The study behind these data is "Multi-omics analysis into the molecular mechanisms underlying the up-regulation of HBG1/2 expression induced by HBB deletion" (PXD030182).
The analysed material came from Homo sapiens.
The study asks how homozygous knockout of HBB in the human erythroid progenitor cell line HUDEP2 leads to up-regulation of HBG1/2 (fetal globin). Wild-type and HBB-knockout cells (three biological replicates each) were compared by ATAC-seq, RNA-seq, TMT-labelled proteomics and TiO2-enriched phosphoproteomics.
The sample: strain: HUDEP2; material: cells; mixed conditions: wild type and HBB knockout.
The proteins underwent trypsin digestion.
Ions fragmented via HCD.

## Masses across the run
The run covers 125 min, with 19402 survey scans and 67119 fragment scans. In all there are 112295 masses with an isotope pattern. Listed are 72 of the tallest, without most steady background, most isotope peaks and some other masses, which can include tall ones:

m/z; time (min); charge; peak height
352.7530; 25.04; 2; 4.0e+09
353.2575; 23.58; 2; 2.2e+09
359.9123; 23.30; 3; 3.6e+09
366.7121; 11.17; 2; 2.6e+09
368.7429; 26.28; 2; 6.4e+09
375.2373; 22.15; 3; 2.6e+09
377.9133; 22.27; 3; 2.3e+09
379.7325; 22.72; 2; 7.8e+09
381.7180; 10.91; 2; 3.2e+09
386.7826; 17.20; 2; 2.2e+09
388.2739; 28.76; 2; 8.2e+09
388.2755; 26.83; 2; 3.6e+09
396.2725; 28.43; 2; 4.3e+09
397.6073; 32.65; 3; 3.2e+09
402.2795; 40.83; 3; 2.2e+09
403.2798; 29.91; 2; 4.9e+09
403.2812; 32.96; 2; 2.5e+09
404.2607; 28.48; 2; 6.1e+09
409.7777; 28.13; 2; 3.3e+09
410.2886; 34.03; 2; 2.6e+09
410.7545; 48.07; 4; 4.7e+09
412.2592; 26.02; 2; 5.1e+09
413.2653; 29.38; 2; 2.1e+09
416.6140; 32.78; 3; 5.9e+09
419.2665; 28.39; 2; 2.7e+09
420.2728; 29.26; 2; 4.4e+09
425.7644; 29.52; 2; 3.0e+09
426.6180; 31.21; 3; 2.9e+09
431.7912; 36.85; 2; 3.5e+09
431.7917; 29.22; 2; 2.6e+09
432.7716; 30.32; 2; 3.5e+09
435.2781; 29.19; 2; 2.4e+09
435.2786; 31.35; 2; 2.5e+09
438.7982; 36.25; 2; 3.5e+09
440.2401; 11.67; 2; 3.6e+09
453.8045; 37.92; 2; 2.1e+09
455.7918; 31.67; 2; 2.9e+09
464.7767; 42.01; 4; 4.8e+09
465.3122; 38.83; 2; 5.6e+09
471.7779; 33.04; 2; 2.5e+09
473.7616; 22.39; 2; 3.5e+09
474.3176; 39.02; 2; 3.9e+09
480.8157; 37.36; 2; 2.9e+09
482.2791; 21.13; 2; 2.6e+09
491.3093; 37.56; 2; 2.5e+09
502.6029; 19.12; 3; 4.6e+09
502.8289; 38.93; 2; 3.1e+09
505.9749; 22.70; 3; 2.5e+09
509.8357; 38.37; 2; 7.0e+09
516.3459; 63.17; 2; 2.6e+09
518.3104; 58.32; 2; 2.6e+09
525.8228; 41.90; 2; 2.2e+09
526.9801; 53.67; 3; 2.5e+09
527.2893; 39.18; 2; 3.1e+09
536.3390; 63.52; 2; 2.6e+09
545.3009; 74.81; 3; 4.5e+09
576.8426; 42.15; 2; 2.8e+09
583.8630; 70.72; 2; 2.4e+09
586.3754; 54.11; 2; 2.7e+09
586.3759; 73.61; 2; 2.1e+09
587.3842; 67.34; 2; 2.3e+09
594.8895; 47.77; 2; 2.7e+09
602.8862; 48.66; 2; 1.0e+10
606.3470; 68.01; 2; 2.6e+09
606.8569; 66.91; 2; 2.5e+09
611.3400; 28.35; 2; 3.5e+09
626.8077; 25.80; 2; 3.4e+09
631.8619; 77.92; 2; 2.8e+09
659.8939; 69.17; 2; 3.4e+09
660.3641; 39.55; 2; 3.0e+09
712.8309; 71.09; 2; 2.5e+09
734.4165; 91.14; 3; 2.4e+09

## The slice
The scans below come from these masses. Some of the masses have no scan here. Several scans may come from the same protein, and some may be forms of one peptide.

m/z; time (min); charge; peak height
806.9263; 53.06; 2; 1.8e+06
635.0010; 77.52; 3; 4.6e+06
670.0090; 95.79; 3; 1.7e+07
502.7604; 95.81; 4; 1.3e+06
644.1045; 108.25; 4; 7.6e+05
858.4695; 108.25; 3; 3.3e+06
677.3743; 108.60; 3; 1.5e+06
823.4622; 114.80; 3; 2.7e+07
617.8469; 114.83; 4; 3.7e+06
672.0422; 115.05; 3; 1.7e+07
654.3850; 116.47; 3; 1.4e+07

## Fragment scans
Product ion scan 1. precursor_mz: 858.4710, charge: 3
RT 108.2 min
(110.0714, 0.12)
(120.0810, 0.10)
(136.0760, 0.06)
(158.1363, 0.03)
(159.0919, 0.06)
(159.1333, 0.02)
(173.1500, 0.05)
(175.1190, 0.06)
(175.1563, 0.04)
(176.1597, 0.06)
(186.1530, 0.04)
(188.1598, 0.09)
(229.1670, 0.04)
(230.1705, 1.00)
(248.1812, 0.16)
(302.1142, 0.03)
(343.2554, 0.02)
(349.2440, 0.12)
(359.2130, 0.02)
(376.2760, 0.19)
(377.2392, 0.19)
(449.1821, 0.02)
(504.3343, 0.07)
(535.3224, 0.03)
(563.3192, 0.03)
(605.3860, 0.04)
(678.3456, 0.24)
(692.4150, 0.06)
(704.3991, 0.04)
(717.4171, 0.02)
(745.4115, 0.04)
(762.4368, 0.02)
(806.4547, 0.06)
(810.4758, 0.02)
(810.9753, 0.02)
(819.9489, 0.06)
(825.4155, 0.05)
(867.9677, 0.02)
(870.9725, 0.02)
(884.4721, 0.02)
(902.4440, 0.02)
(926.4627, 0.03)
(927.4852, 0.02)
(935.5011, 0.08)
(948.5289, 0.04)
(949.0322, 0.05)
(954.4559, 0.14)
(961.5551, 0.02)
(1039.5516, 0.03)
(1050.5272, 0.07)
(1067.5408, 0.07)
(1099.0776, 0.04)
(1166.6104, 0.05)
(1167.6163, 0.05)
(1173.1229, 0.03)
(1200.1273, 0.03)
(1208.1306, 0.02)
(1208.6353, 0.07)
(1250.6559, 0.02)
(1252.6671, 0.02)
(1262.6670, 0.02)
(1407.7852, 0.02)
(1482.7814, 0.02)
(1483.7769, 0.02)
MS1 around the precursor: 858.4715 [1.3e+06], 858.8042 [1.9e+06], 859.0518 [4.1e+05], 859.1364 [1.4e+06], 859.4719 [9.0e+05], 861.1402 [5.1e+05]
Likeliest peptide: (+229.16)-FWDFELVK(+229.16)DENSTQK(+229.16)
Confidence: near certain
From: WD repeat-containing protein 3 (WDR3, Q9UNX4)
Fragment matches: [(120.0810, "immonium F"), (159.0919, "immonium W"), (230.1705, "cleaved tag"), (302.1142, "internal WD"), (349.2440, "a1"), (376.2760, "y1"), (377.2392, "b1"), (449.1821, "internal WDF"), (504.3343, "y2"), (535.3224, "a2"), (563.3192, "b2"), (605.3860, "y3"), (678.3456, "b3"), (692.4150, "y4"), (704.3991, "y8^2"), (745.4115, "y9-NH3^2"), (762.4368, "b8^2"), (806.4547, "y5"), (810.4758, "y10^2"), (810.9753, "y10^2 isotope"), (819.9489, "b9^2"), (825.4155, "b4"), (884.4721, "b10^2"), (926.4627, "a5"), (935.5011, "y6"), (948.5289, "y12^2"), (949.0322, "y12^2 isotope"), (954.4559, "b5"), (1039.5516, "a6"), (1050.5272, "y7"), (1067.5408, "b6"), (1099.0776, "y14^2"), (1166.6104, "b7"), (1167.6163, "b7 isotope"), (1407.7852, "y8")]

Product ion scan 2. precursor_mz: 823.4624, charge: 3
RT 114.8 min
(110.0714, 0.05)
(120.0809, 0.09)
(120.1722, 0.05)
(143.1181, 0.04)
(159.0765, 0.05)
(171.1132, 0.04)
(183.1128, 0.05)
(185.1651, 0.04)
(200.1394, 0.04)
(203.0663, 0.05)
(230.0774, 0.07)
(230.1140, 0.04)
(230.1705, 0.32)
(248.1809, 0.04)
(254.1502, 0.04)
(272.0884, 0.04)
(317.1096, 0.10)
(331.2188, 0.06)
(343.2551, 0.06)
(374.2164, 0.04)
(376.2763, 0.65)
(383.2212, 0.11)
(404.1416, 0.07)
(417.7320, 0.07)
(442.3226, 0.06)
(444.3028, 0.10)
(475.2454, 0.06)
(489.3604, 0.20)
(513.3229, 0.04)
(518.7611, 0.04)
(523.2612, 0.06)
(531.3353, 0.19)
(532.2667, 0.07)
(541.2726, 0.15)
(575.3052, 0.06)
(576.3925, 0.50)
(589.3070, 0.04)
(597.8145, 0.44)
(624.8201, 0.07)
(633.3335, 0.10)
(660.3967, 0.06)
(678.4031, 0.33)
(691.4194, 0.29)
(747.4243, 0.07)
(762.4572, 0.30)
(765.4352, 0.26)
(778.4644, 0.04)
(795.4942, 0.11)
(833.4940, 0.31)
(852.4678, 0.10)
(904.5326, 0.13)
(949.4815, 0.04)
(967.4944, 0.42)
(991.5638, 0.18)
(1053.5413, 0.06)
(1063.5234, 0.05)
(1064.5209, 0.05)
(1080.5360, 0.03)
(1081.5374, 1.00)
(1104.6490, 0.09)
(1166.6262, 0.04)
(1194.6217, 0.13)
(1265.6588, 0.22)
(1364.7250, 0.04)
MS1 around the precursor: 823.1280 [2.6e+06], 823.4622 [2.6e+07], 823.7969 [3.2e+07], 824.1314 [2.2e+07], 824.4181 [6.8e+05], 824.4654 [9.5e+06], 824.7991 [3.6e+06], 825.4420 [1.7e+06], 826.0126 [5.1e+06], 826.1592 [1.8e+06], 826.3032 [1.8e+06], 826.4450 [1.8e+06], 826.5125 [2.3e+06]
Likeliest peptide: (+229.16)-TLSFSSDNIAVLSAAADSIK(+229.16)
Confidence: near certain
From: WD repeat-containing protein 3 (WDR3, Q9UNX4)
Fragment matches: [(120.0809, "immonium F"), (143.1181, "internal AV-CO"), (159.0765, "internal SA"), (171.1132, "internal AV"), (203.0663, "internal SD"), (230.0774, "internal DN"), (230.1140, "internal SAA"), (230.1705, "cleaved tag"), (317.1096, "internal SDN"), (331.2188, "b1"), (376.2763, "y1"), (404.1416, "internal SSDN"), (444.3028, "b2"), (489.3604, "y2"), (513.3229, "b3-H2O"), (531.3353, "b3"), (576.3925, "y3"), (660.3967, "b4-H2O"), (678.4031, "b4"), (691.4194, "y4"), (747.4243, "b5-H2O"), (762.4572, "y5"), (765.4352, "b5"), (833.4940, "y6"), (852.4678, "b6"), (904.5326, "y7"), (949.4815, "b7-H2O"), (967.4944, "b7"), (991.5638, "y8"), (1053.5413, "a8"), (1063.5234, "b8-H2O"), (1064.5209, "b8-NH3"), (1081.5374, "b8"), (1104.6490, "y9"), (1166.6262, "a9"), (1194.6217, "b9"), (1265.6588, "b10"), (1364.7250, "b11")]

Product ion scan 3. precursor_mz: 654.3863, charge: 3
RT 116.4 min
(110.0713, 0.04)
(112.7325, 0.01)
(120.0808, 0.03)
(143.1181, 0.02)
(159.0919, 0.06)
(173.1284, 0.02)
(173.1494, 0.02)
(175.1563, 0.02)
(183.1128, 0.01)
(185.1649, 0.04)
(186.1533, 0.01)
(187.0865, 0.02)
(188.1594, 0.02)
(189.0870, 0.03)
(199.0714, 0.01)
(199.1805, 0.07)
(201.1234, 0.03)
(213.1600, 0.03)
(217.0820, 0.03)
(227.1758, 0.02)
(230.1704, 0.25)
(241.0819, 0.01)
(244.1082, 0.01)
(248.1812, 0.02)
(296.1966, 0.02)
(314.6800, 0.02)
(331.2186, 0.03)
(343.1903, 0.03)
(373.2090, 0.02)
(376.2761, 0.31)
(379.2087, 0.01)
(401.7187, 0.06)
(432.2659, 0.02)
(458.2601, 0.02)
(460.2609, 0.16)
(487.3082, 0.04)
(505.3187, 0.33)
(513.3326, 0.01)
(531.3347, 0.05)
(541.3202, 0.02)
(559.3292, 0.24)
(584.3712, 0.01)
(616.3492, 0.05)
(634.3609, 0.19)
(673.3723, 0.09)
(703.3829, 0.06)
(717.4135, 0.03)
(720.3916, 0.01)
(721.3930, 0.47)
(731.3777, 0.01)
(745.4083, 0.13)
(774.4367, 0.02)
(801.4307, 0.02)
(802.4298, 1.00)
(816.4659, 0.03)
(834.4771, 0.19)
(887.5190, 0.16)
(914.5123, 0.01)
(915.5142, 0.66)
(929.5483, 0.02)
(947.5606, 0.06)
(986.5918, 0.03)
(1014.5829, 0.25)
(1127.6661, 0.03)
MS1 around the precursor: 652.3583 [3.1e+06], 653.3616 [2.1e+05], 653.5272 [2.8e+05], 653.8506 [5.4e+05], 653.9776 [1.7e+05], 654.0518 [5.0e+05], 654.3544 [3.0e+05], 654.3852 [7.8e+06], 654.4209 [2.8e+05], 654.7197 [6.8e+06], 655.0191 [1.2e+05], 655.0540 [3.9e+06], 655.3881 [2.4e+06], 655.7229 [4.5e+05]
Likeliest peptide: (+229.16)-TEVWGLVLLSEEK(+229.16)
Confidence: near certain
From: WD repeat-containing protein 3 (WDR3, Q9UNX4)
Fragment matches: [(159.0919, "immonium W"), (173.1284, "internal LS-CO"), (183.1128, "internal LS-H2O"), (185.1649, "internal LV-CO"), (189.0870, "internal SE-CO"), (199.0714, "internal SE-H2O"), (199.1805, "internal LL-CO"), (201.1234, "internal LS"), (213.1600, "internal LV"), (217.0820, "internal SE"), (227.1758, "internal LL"), (230.1704, "cleaved tag"), (244.1082, "internal WG"), (331.2186, "b1"), (376.2761, "y1"), (432.2659, "a2"), (460.2609, "b2"), (487.3082, "y2-H2O"), (505.3187, "y2"), (531.3347, "a3"), (541.3202, "b3-H2O"), (559.3292, "b3"), (616.3492, "y3-H2O"), (634.3609, "y3"), (703.3829, "y4-H2O"), (717.4135, "a4"), (721.3930, "y4"), (745.4083, "b4"), (774.4367, "a5"), (802.4298, "b5"), (816.4659, "y5-H2O"), (834.4771, "y5"), (887.5190, "a6"), (915.5142, "b6"), (929.5483, "y6-H2O"), (947.5606, "y6"), (986.5918, "a7"), (1014.5829, "b7"), (1127.6661, "b8")]

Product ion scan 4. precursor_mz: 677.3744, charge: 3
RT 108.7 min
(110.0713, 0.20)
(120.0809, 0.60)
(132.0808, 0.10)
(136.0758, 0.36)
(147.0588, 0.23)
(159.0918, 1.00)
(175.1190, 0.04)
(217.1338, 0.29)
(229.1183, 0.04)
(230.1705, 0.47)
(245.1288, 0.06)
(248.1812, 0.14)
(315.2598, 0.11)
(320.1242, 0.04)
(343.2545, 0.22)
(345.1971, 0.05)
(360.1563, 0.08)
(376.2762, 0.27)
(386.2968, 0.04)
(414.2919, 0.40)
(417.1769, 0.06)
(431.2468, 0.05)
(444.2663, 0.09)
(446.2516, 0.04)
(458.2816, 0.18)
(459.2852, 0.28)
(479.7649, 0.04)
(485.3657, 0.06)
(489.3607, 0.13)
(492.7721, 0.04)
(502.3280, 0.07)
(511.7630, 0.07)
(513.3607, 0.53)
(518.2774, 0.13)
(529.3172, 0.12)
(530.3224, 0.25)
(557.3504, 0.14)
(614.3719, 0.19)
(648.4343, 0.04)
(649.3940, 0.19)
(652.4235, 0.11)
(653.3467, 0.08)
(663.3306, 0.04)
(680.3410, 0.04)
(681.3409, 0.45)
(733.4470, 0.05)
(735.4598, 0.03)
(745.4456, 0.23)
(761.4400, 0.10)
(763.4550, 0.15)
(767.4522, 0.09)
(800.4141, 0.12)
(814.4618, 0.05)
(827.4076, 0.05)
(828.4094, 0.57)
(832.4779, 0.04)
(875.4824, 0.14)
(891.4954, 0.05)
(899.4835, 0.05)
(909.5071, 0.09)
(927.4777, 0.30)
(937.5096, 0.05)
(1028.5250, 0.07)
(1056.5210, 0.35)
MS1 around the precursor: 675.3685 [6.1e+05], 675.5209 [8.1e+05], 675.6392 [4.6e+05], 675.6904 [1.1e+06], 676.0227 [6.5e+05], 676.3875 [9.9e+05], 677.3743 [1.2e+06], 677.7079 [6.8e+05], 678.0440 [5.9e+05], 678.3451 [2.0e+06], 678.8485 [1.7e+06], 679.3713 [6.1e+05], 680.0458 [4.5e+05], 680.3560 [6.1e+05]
Likeliest peptide: (+229.16)-DVIGFNM(+15.99)AGLDYLK(+229.16)
Confidence: near certain
From: WD repeat-containing protein 3 (WDR3, Q9UNX4)
Fragment matches: [(120.0809, "immonium F"), (136.0758, "immonium Y"), (230.1705, "cleaved tag"), (345.1971, "b1"), (376.2762, "y1"), (444.2663, "b2"), (489.3607, "y2"), (557.3504, "b3"), (614.3719, "b4"), (652.4235, "y3"), (733.4470, "a5"), (761.4400, "b5"), (767.4522, "y4"), (875.4824, "b6")]

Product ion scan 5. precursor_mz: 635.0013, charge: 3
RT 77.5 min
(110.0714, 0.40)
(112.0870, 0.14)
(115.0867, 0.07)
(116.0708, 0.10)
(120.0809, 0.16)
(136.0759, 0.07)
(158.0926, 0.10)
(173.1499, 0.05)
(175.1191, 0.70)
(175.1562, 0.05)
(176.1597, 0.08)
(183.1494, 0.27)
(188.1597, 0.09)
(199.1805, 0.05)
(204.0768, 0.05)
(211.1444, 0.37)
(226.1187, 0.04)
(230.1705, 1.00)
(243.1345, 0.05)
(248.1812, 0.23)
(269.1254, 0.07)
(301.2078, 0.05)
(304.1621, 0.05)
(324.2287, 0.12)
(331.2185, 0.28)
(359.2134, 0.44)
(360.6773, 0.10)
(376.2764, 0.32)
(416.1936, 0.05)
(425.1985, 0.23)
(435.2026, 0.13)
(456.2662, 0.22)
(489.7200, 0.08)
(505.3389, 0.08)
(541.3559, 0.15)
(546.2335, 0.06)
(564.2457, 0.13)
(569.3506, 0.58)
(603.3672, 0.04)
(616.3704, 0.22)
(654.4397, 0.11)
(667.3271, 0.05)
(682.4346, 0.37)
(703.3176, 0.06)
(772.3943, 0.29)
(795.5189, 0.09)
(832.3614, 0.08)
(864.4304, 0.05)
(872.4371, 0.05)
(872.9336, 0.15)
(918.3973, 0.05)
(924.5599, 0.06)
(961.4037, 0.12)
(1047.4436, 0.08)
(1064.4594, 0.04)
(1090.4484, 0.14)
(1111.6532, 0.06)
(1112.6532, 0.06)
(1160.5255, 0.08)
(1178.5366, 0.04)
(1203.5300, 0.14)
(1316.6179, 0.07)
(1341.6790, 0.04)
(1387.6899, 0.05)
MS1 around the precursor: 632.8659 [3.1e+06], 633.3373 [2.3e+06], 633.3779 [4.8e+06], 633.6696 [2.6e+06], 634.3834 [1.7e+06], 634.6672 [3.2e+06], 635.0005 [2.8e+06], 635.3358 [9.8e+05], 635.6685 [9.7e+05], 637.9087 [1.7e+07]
Likeliest peptide: (+229.16)-EPLILEEEREMER as its M+1 isotope
Confidence: near certain
From: WD repeat-containing protein 3 (WDR3, Q9UNX4)
Fragment matches: [(112.0870, "immonium R-NH3"), (158.0926, "y1-NH3"), (175.1191, "y1"), (183.1494, "internal PL-CO"), (211.1444, "internal PL"), (230.1705, "cleaved tag"), (243.1345, "internal LE"), (304.1621, "y2"), (324.2287, "internal PLI"), (331.2185, "a1"), (359.2134, "b1"), (360.6773, "y5^2"), (416.1936, "y6-H2O^2"), (425.1985, "y6^2"), (435.2026, "y3"), (456.2662, "b2"), (489.7200, "y7^2"), (541.3559, "a3"), (546.2335, "y4-H2O"), (564.2457, "y4"), (569.3506, "b3"), (654.4397, "a4"), (667.3271, "y10^2"), (682.4346, "b4"), (703.3176, "y5-NH3"), (772.3943, "y12^2"), (795.5189, "b5"), (832.3614, "y6-NH3"), (924.5599, "b6"), (961.4037, "y7-NH3"), (1090.4484, "y8-NH3"), (1203.5300, "y9-NH3"), (1316.6179, "y10-NH3")]

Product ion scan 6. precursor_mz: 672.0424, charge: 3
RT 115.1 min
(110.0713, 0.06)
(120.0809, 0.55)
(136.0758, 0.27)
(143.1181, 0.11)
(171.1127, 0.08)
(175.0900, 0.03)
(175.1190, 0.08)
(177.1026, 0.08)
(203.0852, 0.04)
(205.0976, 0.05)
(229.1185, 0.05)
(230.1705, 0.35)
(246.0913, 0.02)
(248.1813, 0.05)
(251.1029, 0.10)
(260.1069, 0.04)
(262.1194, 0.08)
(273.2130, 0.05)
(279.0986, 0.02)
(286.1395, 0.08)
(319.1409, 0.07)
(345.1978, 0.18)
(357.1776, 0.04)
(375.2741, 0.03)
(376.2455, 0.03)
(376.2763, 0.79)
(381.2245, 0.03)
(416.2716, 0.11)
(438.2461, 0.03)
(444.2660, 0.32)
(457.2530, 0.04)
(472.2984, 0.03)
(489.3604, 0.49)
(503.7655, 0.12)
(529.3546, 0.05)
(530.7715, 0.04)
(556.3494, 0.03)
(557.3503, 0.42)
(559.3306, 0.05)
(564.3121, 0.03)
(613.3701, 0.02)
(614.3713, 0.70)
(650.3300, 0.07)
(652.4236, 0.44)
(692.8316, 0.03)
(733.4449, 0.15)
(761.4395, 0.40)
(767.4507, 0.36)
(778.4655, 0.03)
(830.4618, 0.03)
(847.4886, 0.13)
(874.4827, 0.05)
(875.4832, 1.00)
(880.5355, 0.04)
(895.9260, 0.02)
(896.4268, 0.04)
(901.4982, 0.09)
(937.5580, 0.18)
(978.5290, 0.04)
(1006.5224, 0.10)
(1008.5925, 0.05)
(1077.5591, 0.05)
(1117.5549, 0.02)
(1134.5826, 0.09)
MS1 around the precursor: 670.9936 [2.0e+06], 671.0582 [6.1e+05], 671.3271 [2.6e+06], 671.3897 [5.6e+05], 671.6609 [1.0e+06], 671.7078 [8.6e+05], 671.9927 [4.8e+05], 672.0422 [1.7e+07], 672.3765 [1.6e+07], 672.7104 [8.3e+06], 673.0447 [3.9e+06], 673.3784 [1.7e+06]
Relative to scan 4, the neutral mass is about 16.00 Da lighter. Recurring here: scan 4's b3, b4, b5, b6, y1, y2, y3 and y4.
Likeliest peptide: (+229.16)-DVIGFNMAGLDYLK(+229.16)
Confidence: near certain
From: WD repeat-containing protein 3 (WDR3, Q9UNX4)
Fragment matches: [(120.0809, "immonium F"), (136.0758, "immonium Y"), (143.1181, "internal IG-CO"), (171.1127, "internal IG"), (175.0900, "internal MA-CO"), (177.1026, "internal GF-CO"), (203.0852, "internal MA"), (205.0976, "internal GF"), (229.1185, "internal LD"), (230.1705, "cleaved tag"), (246.0913, "internal NM"), (251.1029, "internal DY-CO"), (260.1069, "internal MAG"), (262.1194, "internal FN"), (279.0986, "internal DY"), (286.1395, "internal GLD"), (319.1409, "internal GFN"), (345.1978, "b1"), (357.1776, "internal AGLD"), (376.2763, "y1"), (416.2716, "a2"), (444.2660, "b2"), (489.3604, "y2"), (529.3546, "a3"), (557.3503, "b3"), (614.3713, "b4"), (652.4236, "y3"), (733.4449, "a5"), (761.4395, "b5"), (767.4507, "y4"), (847.4886, "a6"), (875.4832, "b6"), (880.5355, "y5"), (937.5580, "y6"), (978.5290, "a7"), (1006.5224, "b7"), (1008.5925, "y7"), (1077.5591, "b8"), (1117.5549, "b9-NH3"), (1134.5826, "b9")]

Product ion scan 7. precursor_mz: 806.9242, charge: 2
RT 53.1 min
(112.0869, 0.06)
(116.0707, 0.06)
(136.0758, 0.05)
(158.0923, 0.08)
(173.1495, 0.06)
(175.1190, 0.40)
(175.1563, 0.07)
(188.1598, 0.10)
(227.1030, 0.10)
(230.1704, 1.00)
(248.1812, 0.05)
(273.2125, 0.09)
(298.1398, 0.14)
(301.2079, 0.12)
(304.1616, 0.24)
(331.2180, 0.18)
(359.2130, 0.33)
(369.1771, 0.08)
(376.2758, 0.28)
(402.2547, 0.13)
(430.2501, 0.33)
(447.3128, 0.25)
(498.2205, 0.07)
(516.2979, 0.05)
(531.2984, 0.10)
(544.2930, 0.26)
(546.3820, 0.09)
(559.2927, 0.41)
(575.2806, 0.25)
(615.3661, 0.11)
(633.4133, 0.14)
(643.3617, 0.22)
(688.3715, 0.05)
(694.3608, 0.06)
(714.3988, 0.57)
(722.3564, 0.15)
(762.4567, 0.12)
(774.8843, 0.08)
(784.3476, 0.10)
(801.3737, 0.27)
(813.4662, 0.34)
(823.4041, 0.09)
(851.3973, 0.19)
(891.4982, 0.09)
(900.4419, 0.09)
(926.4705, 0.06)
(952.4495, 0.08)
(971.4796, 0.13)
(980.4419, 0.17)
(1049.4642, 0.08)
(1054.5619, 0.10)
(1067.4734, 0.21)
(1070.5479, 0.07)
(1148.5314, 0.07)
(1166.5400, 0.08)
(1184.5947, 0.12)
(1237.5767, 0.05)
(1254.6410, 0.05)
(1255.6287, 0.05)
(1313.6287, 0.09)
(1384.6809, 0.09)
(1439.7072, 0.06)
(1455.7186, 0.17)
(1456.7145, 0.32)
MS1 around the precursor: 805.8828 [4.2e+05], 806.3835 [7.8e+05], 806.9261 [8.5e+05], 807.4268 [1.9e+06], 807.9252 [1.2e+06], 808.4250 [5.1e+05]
Likeliest peptide: (+229.16)-EAEYEESVAK(+229.16)
Confidence: very likely
From: WD repeat-containing protein 3 (WDR3, Q9UNX4)
Fragment matches: [(136.0758, "immonium Y"), (230.1704, "cleaved tag"), (331.2180, "a1"), (359.2130, "b1"), (376.2758, "y1"), (402.2547, "a2"), (430.2501, "b2"), (447.3128, "y2"), (531.2984, "a3"), (546.3820, "y3"), (559.2927, "b3"), (633.4133, "y4"), (694.3608, "a4"), (722.3564, "b4"), (762.4567, "y5"), (823.4041, "a5"), (851.3973, "b5"), (891.4982, "y6"), (952.4495, "a6"), (980.4419, "b6"), (1049.4642, "b7-H2O"), (1054.5619, "y7"), (1067.4734, "b7"), (1148.5314, "b8-H2O"), (1166.5400, "b8"), (1237.5767, "b9"), (1254.6410, "y9")]

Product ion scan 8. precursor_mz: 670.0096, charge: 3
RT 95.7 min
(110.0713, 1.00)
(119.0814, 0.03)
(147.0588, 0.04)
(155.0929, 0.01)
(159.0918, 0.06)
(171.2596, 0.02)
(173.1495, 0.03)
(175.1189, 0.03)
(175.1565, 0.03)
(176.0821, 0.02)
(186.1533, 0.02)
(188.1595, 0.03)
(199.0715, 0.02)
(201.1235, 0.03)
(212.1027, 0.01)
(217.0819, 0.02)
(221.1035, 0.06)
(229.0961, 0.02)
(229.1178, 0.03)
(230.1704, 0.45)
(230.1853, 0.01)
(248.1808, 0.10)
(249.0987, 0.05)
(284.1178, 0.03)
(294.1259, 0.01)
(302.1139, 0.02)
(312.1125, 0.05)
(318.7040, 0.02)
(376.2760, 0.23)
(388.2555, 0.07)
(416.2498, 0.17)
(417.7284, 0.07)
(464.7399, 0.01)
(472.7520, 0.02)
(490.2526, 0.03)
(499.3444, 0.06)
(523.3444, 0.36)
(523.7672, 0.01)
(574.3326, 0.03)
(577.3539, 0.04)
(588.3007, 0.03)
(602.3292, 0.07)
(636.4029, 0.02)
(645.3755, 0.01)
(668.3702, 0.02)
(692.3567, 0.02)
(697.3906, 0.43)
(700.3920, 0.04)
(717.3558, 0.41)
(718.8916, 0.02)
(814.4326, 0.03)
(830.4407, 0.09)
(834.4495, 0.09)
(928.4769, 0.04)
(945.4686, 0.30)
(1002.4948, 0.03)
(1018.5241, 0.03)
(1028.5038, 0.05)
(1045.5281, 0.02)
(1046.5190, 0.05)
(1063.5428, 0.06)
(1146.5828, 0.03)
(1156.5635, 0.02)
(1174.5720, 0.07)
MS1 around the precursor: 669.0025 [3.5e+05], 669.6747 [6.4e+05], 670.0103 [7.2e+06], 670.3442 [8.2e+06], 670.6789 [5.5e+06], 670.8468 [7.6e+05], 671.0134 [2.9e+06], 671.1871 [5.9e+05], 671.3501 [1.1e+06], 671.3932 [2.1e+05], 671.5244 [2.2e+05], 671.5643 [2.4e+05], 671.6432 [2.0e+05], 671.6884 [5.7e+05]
Likeliest peptide: [+229.1629]-WWDLDTQHC[+71.0371]FK[+229.1629]
Confidence: very likely
From: WD repeat-containing protein 3 (WDR3, Q9UNX4)
Fragment matches: [(110.0713, "immonium H"), (159.0918, "immonium W"), (199.0715, "internal DT-H2O"), (201.1235, "internal DL-CO"), (217.0819, "internal DT"), (229.1178, "internal DL"), (230.1704, "cleaved tag"), (284.1178, "internal HC[+71.0371]-CO"), (302.1139, "internal WD"), (312.1125, "internal HC[+71.0371]"), (376.2760, "y1"), (388.2555, "a1"), (416.2498, "b1"), (417.7284, "y4^2"), (523.3444, "y2"), (523.7672, "y6-NH3^2"), (574.3326, "a2"), (602.3292, "b2"), (697.3906, "y3"), (717.3558, "b3"), (830.4407, "b4"), (834.4495, "y4"), (945.4686, "b5"), (1018.5241, "a6"), (1028.5038, "b6-H2O"), (1046.5190, "b6"), (1146.5828, "a7"), (1156.5635, "b7-H2O"), (1174.5720, "b7")]

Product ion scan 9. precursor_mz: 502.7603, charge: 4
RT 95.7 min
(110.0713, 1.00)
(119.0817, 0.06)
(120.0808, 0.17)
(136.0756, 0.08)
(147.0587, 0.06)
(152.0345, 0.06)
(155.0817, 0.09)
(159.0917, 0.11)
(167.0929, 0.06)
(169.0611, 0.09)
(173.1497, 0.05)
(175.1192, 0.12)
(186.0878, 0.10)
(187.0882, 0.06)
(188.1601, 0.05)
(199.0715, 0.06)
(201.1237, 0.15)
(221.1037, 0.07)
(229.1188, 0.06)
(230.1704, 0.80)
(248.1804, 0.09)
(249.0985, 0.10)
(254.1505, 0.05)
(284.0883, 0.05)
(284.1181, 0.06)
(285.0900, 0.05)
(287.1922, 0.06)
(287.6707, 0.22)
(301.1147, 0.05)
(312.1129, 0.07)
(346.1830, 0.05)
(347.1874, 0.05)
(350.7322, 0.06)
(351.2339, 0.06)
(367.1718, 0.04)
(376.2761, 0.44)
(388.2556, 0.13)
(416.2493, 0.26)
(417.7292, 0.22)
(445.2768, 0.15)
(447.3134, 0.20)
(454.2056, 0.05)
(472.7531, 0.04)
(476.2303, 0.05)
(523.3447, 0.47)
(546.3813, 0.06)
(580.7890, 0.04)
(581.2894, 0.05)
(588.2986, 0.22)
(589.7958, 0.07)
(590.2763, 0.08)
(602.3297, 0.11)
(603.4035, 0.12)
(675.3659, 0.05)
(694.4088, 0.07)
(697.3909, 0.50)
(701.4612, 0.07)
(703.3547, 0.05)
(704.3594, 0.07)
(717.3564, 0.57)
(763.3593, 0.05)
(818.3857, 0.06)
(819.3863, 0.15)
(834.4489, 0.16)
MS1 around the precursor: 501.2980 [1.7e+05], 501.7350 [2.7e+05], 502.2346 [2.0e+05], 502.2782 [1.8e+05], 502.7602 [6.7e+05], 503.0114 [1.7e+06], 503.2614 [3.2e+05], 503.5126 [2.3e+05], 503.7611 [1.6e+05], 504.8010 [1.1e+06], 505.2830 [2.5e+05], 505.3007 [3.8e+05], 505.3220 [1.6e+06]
Same neutral mass as scan 8, at another charge and at about the same time. Shared peaks include scan 8's b1, b2, b3, y1, y2, y3, y4 and y4^2.
Likeliest peptide: [+229.1629]-WWDLDTQHC[+71.0371]FK[+229.1629]
Confidence: very likely
From: WD repeat-containing protein 3 (WDR3, Q9UNX4)
Fragment matches: [(110.0713, "immonium H"), (120.0808, "immonium F"), (159.0917, "immonium W"), (201.1237, "internal DL-CO"), (229.1188, "internal DL"), (230.1704, "cleaved tag"), (284.1181, "internal HC[+71.0371]-CO"), (312.1129, "internal HC[+71.0371]"), (367.1718, "internal TQH"), (376.2761, "y1"), (388.2556, "a1"), (416.2493, "b1"), (417.7292, "y4^2"), (523.3447, "y2"), (580.7890, "y7-H2O^2"), (581.2894, "y7-H2O^2 isotope"), (589.7958, "y7^2"), (602.3297, "b2"), (697.3909, "y3"), (717.3564, "b3"), (834.4489, "y4")]

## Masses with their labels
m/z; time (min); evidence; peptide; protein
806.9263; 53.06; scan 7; (+229.16)-EAEYEESVAK(+229.16); WDR3
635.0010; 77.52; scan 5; (+229.16)-EPLILEEEREMER as its M+1 isotope; WDR3
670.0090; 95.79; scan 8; [+229.1629]-WWDLDTQHC[+71.0371]FK[+229.1629]; WDR3
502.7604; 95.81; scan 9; [+229.1629]-WWDLDTQHC[+71.0371]FK[+229.1629]; WDR3
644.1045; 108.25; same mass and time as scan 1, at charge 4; (+229.16)-FWDFELVK(+229.16)DENSTQK(+229.16); WDR3
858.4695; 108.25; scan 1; (+229.16)-FWDFELVK(+229.16)DENSTQK(+229.16); WDR3
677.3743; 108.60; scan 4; (+229.16)-DVIGFNM(+15.99)AGLDYLK(+229.16); WDR3
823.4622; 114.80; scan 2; (+229.16)-TLSFSSDNIAVLSAAADSIK(+229.16); WDR3
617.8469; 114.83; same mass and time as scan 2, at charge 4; (+229.16)-TLSFSSDNIAVLSAAADSIK(+229.16); WDR3
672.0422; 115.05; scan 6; (+229.16)-DVIGFNMAGLDYLK(+229.16); WDR3
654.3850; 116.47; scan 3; (+229.16)-TEVWGLVLLSEEK(+229.16); WDR3

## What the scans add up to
- Scans 1, 2, 3, 4, 5, 6, 7, 8 and 9: 7 peptides of WD repeat-containing protein 3 (WDR3, Q9UNX4). These scans cover residues 175-185, 192-204, 420-439, 522-536, 707-729 and 893-906 of its 943 residues.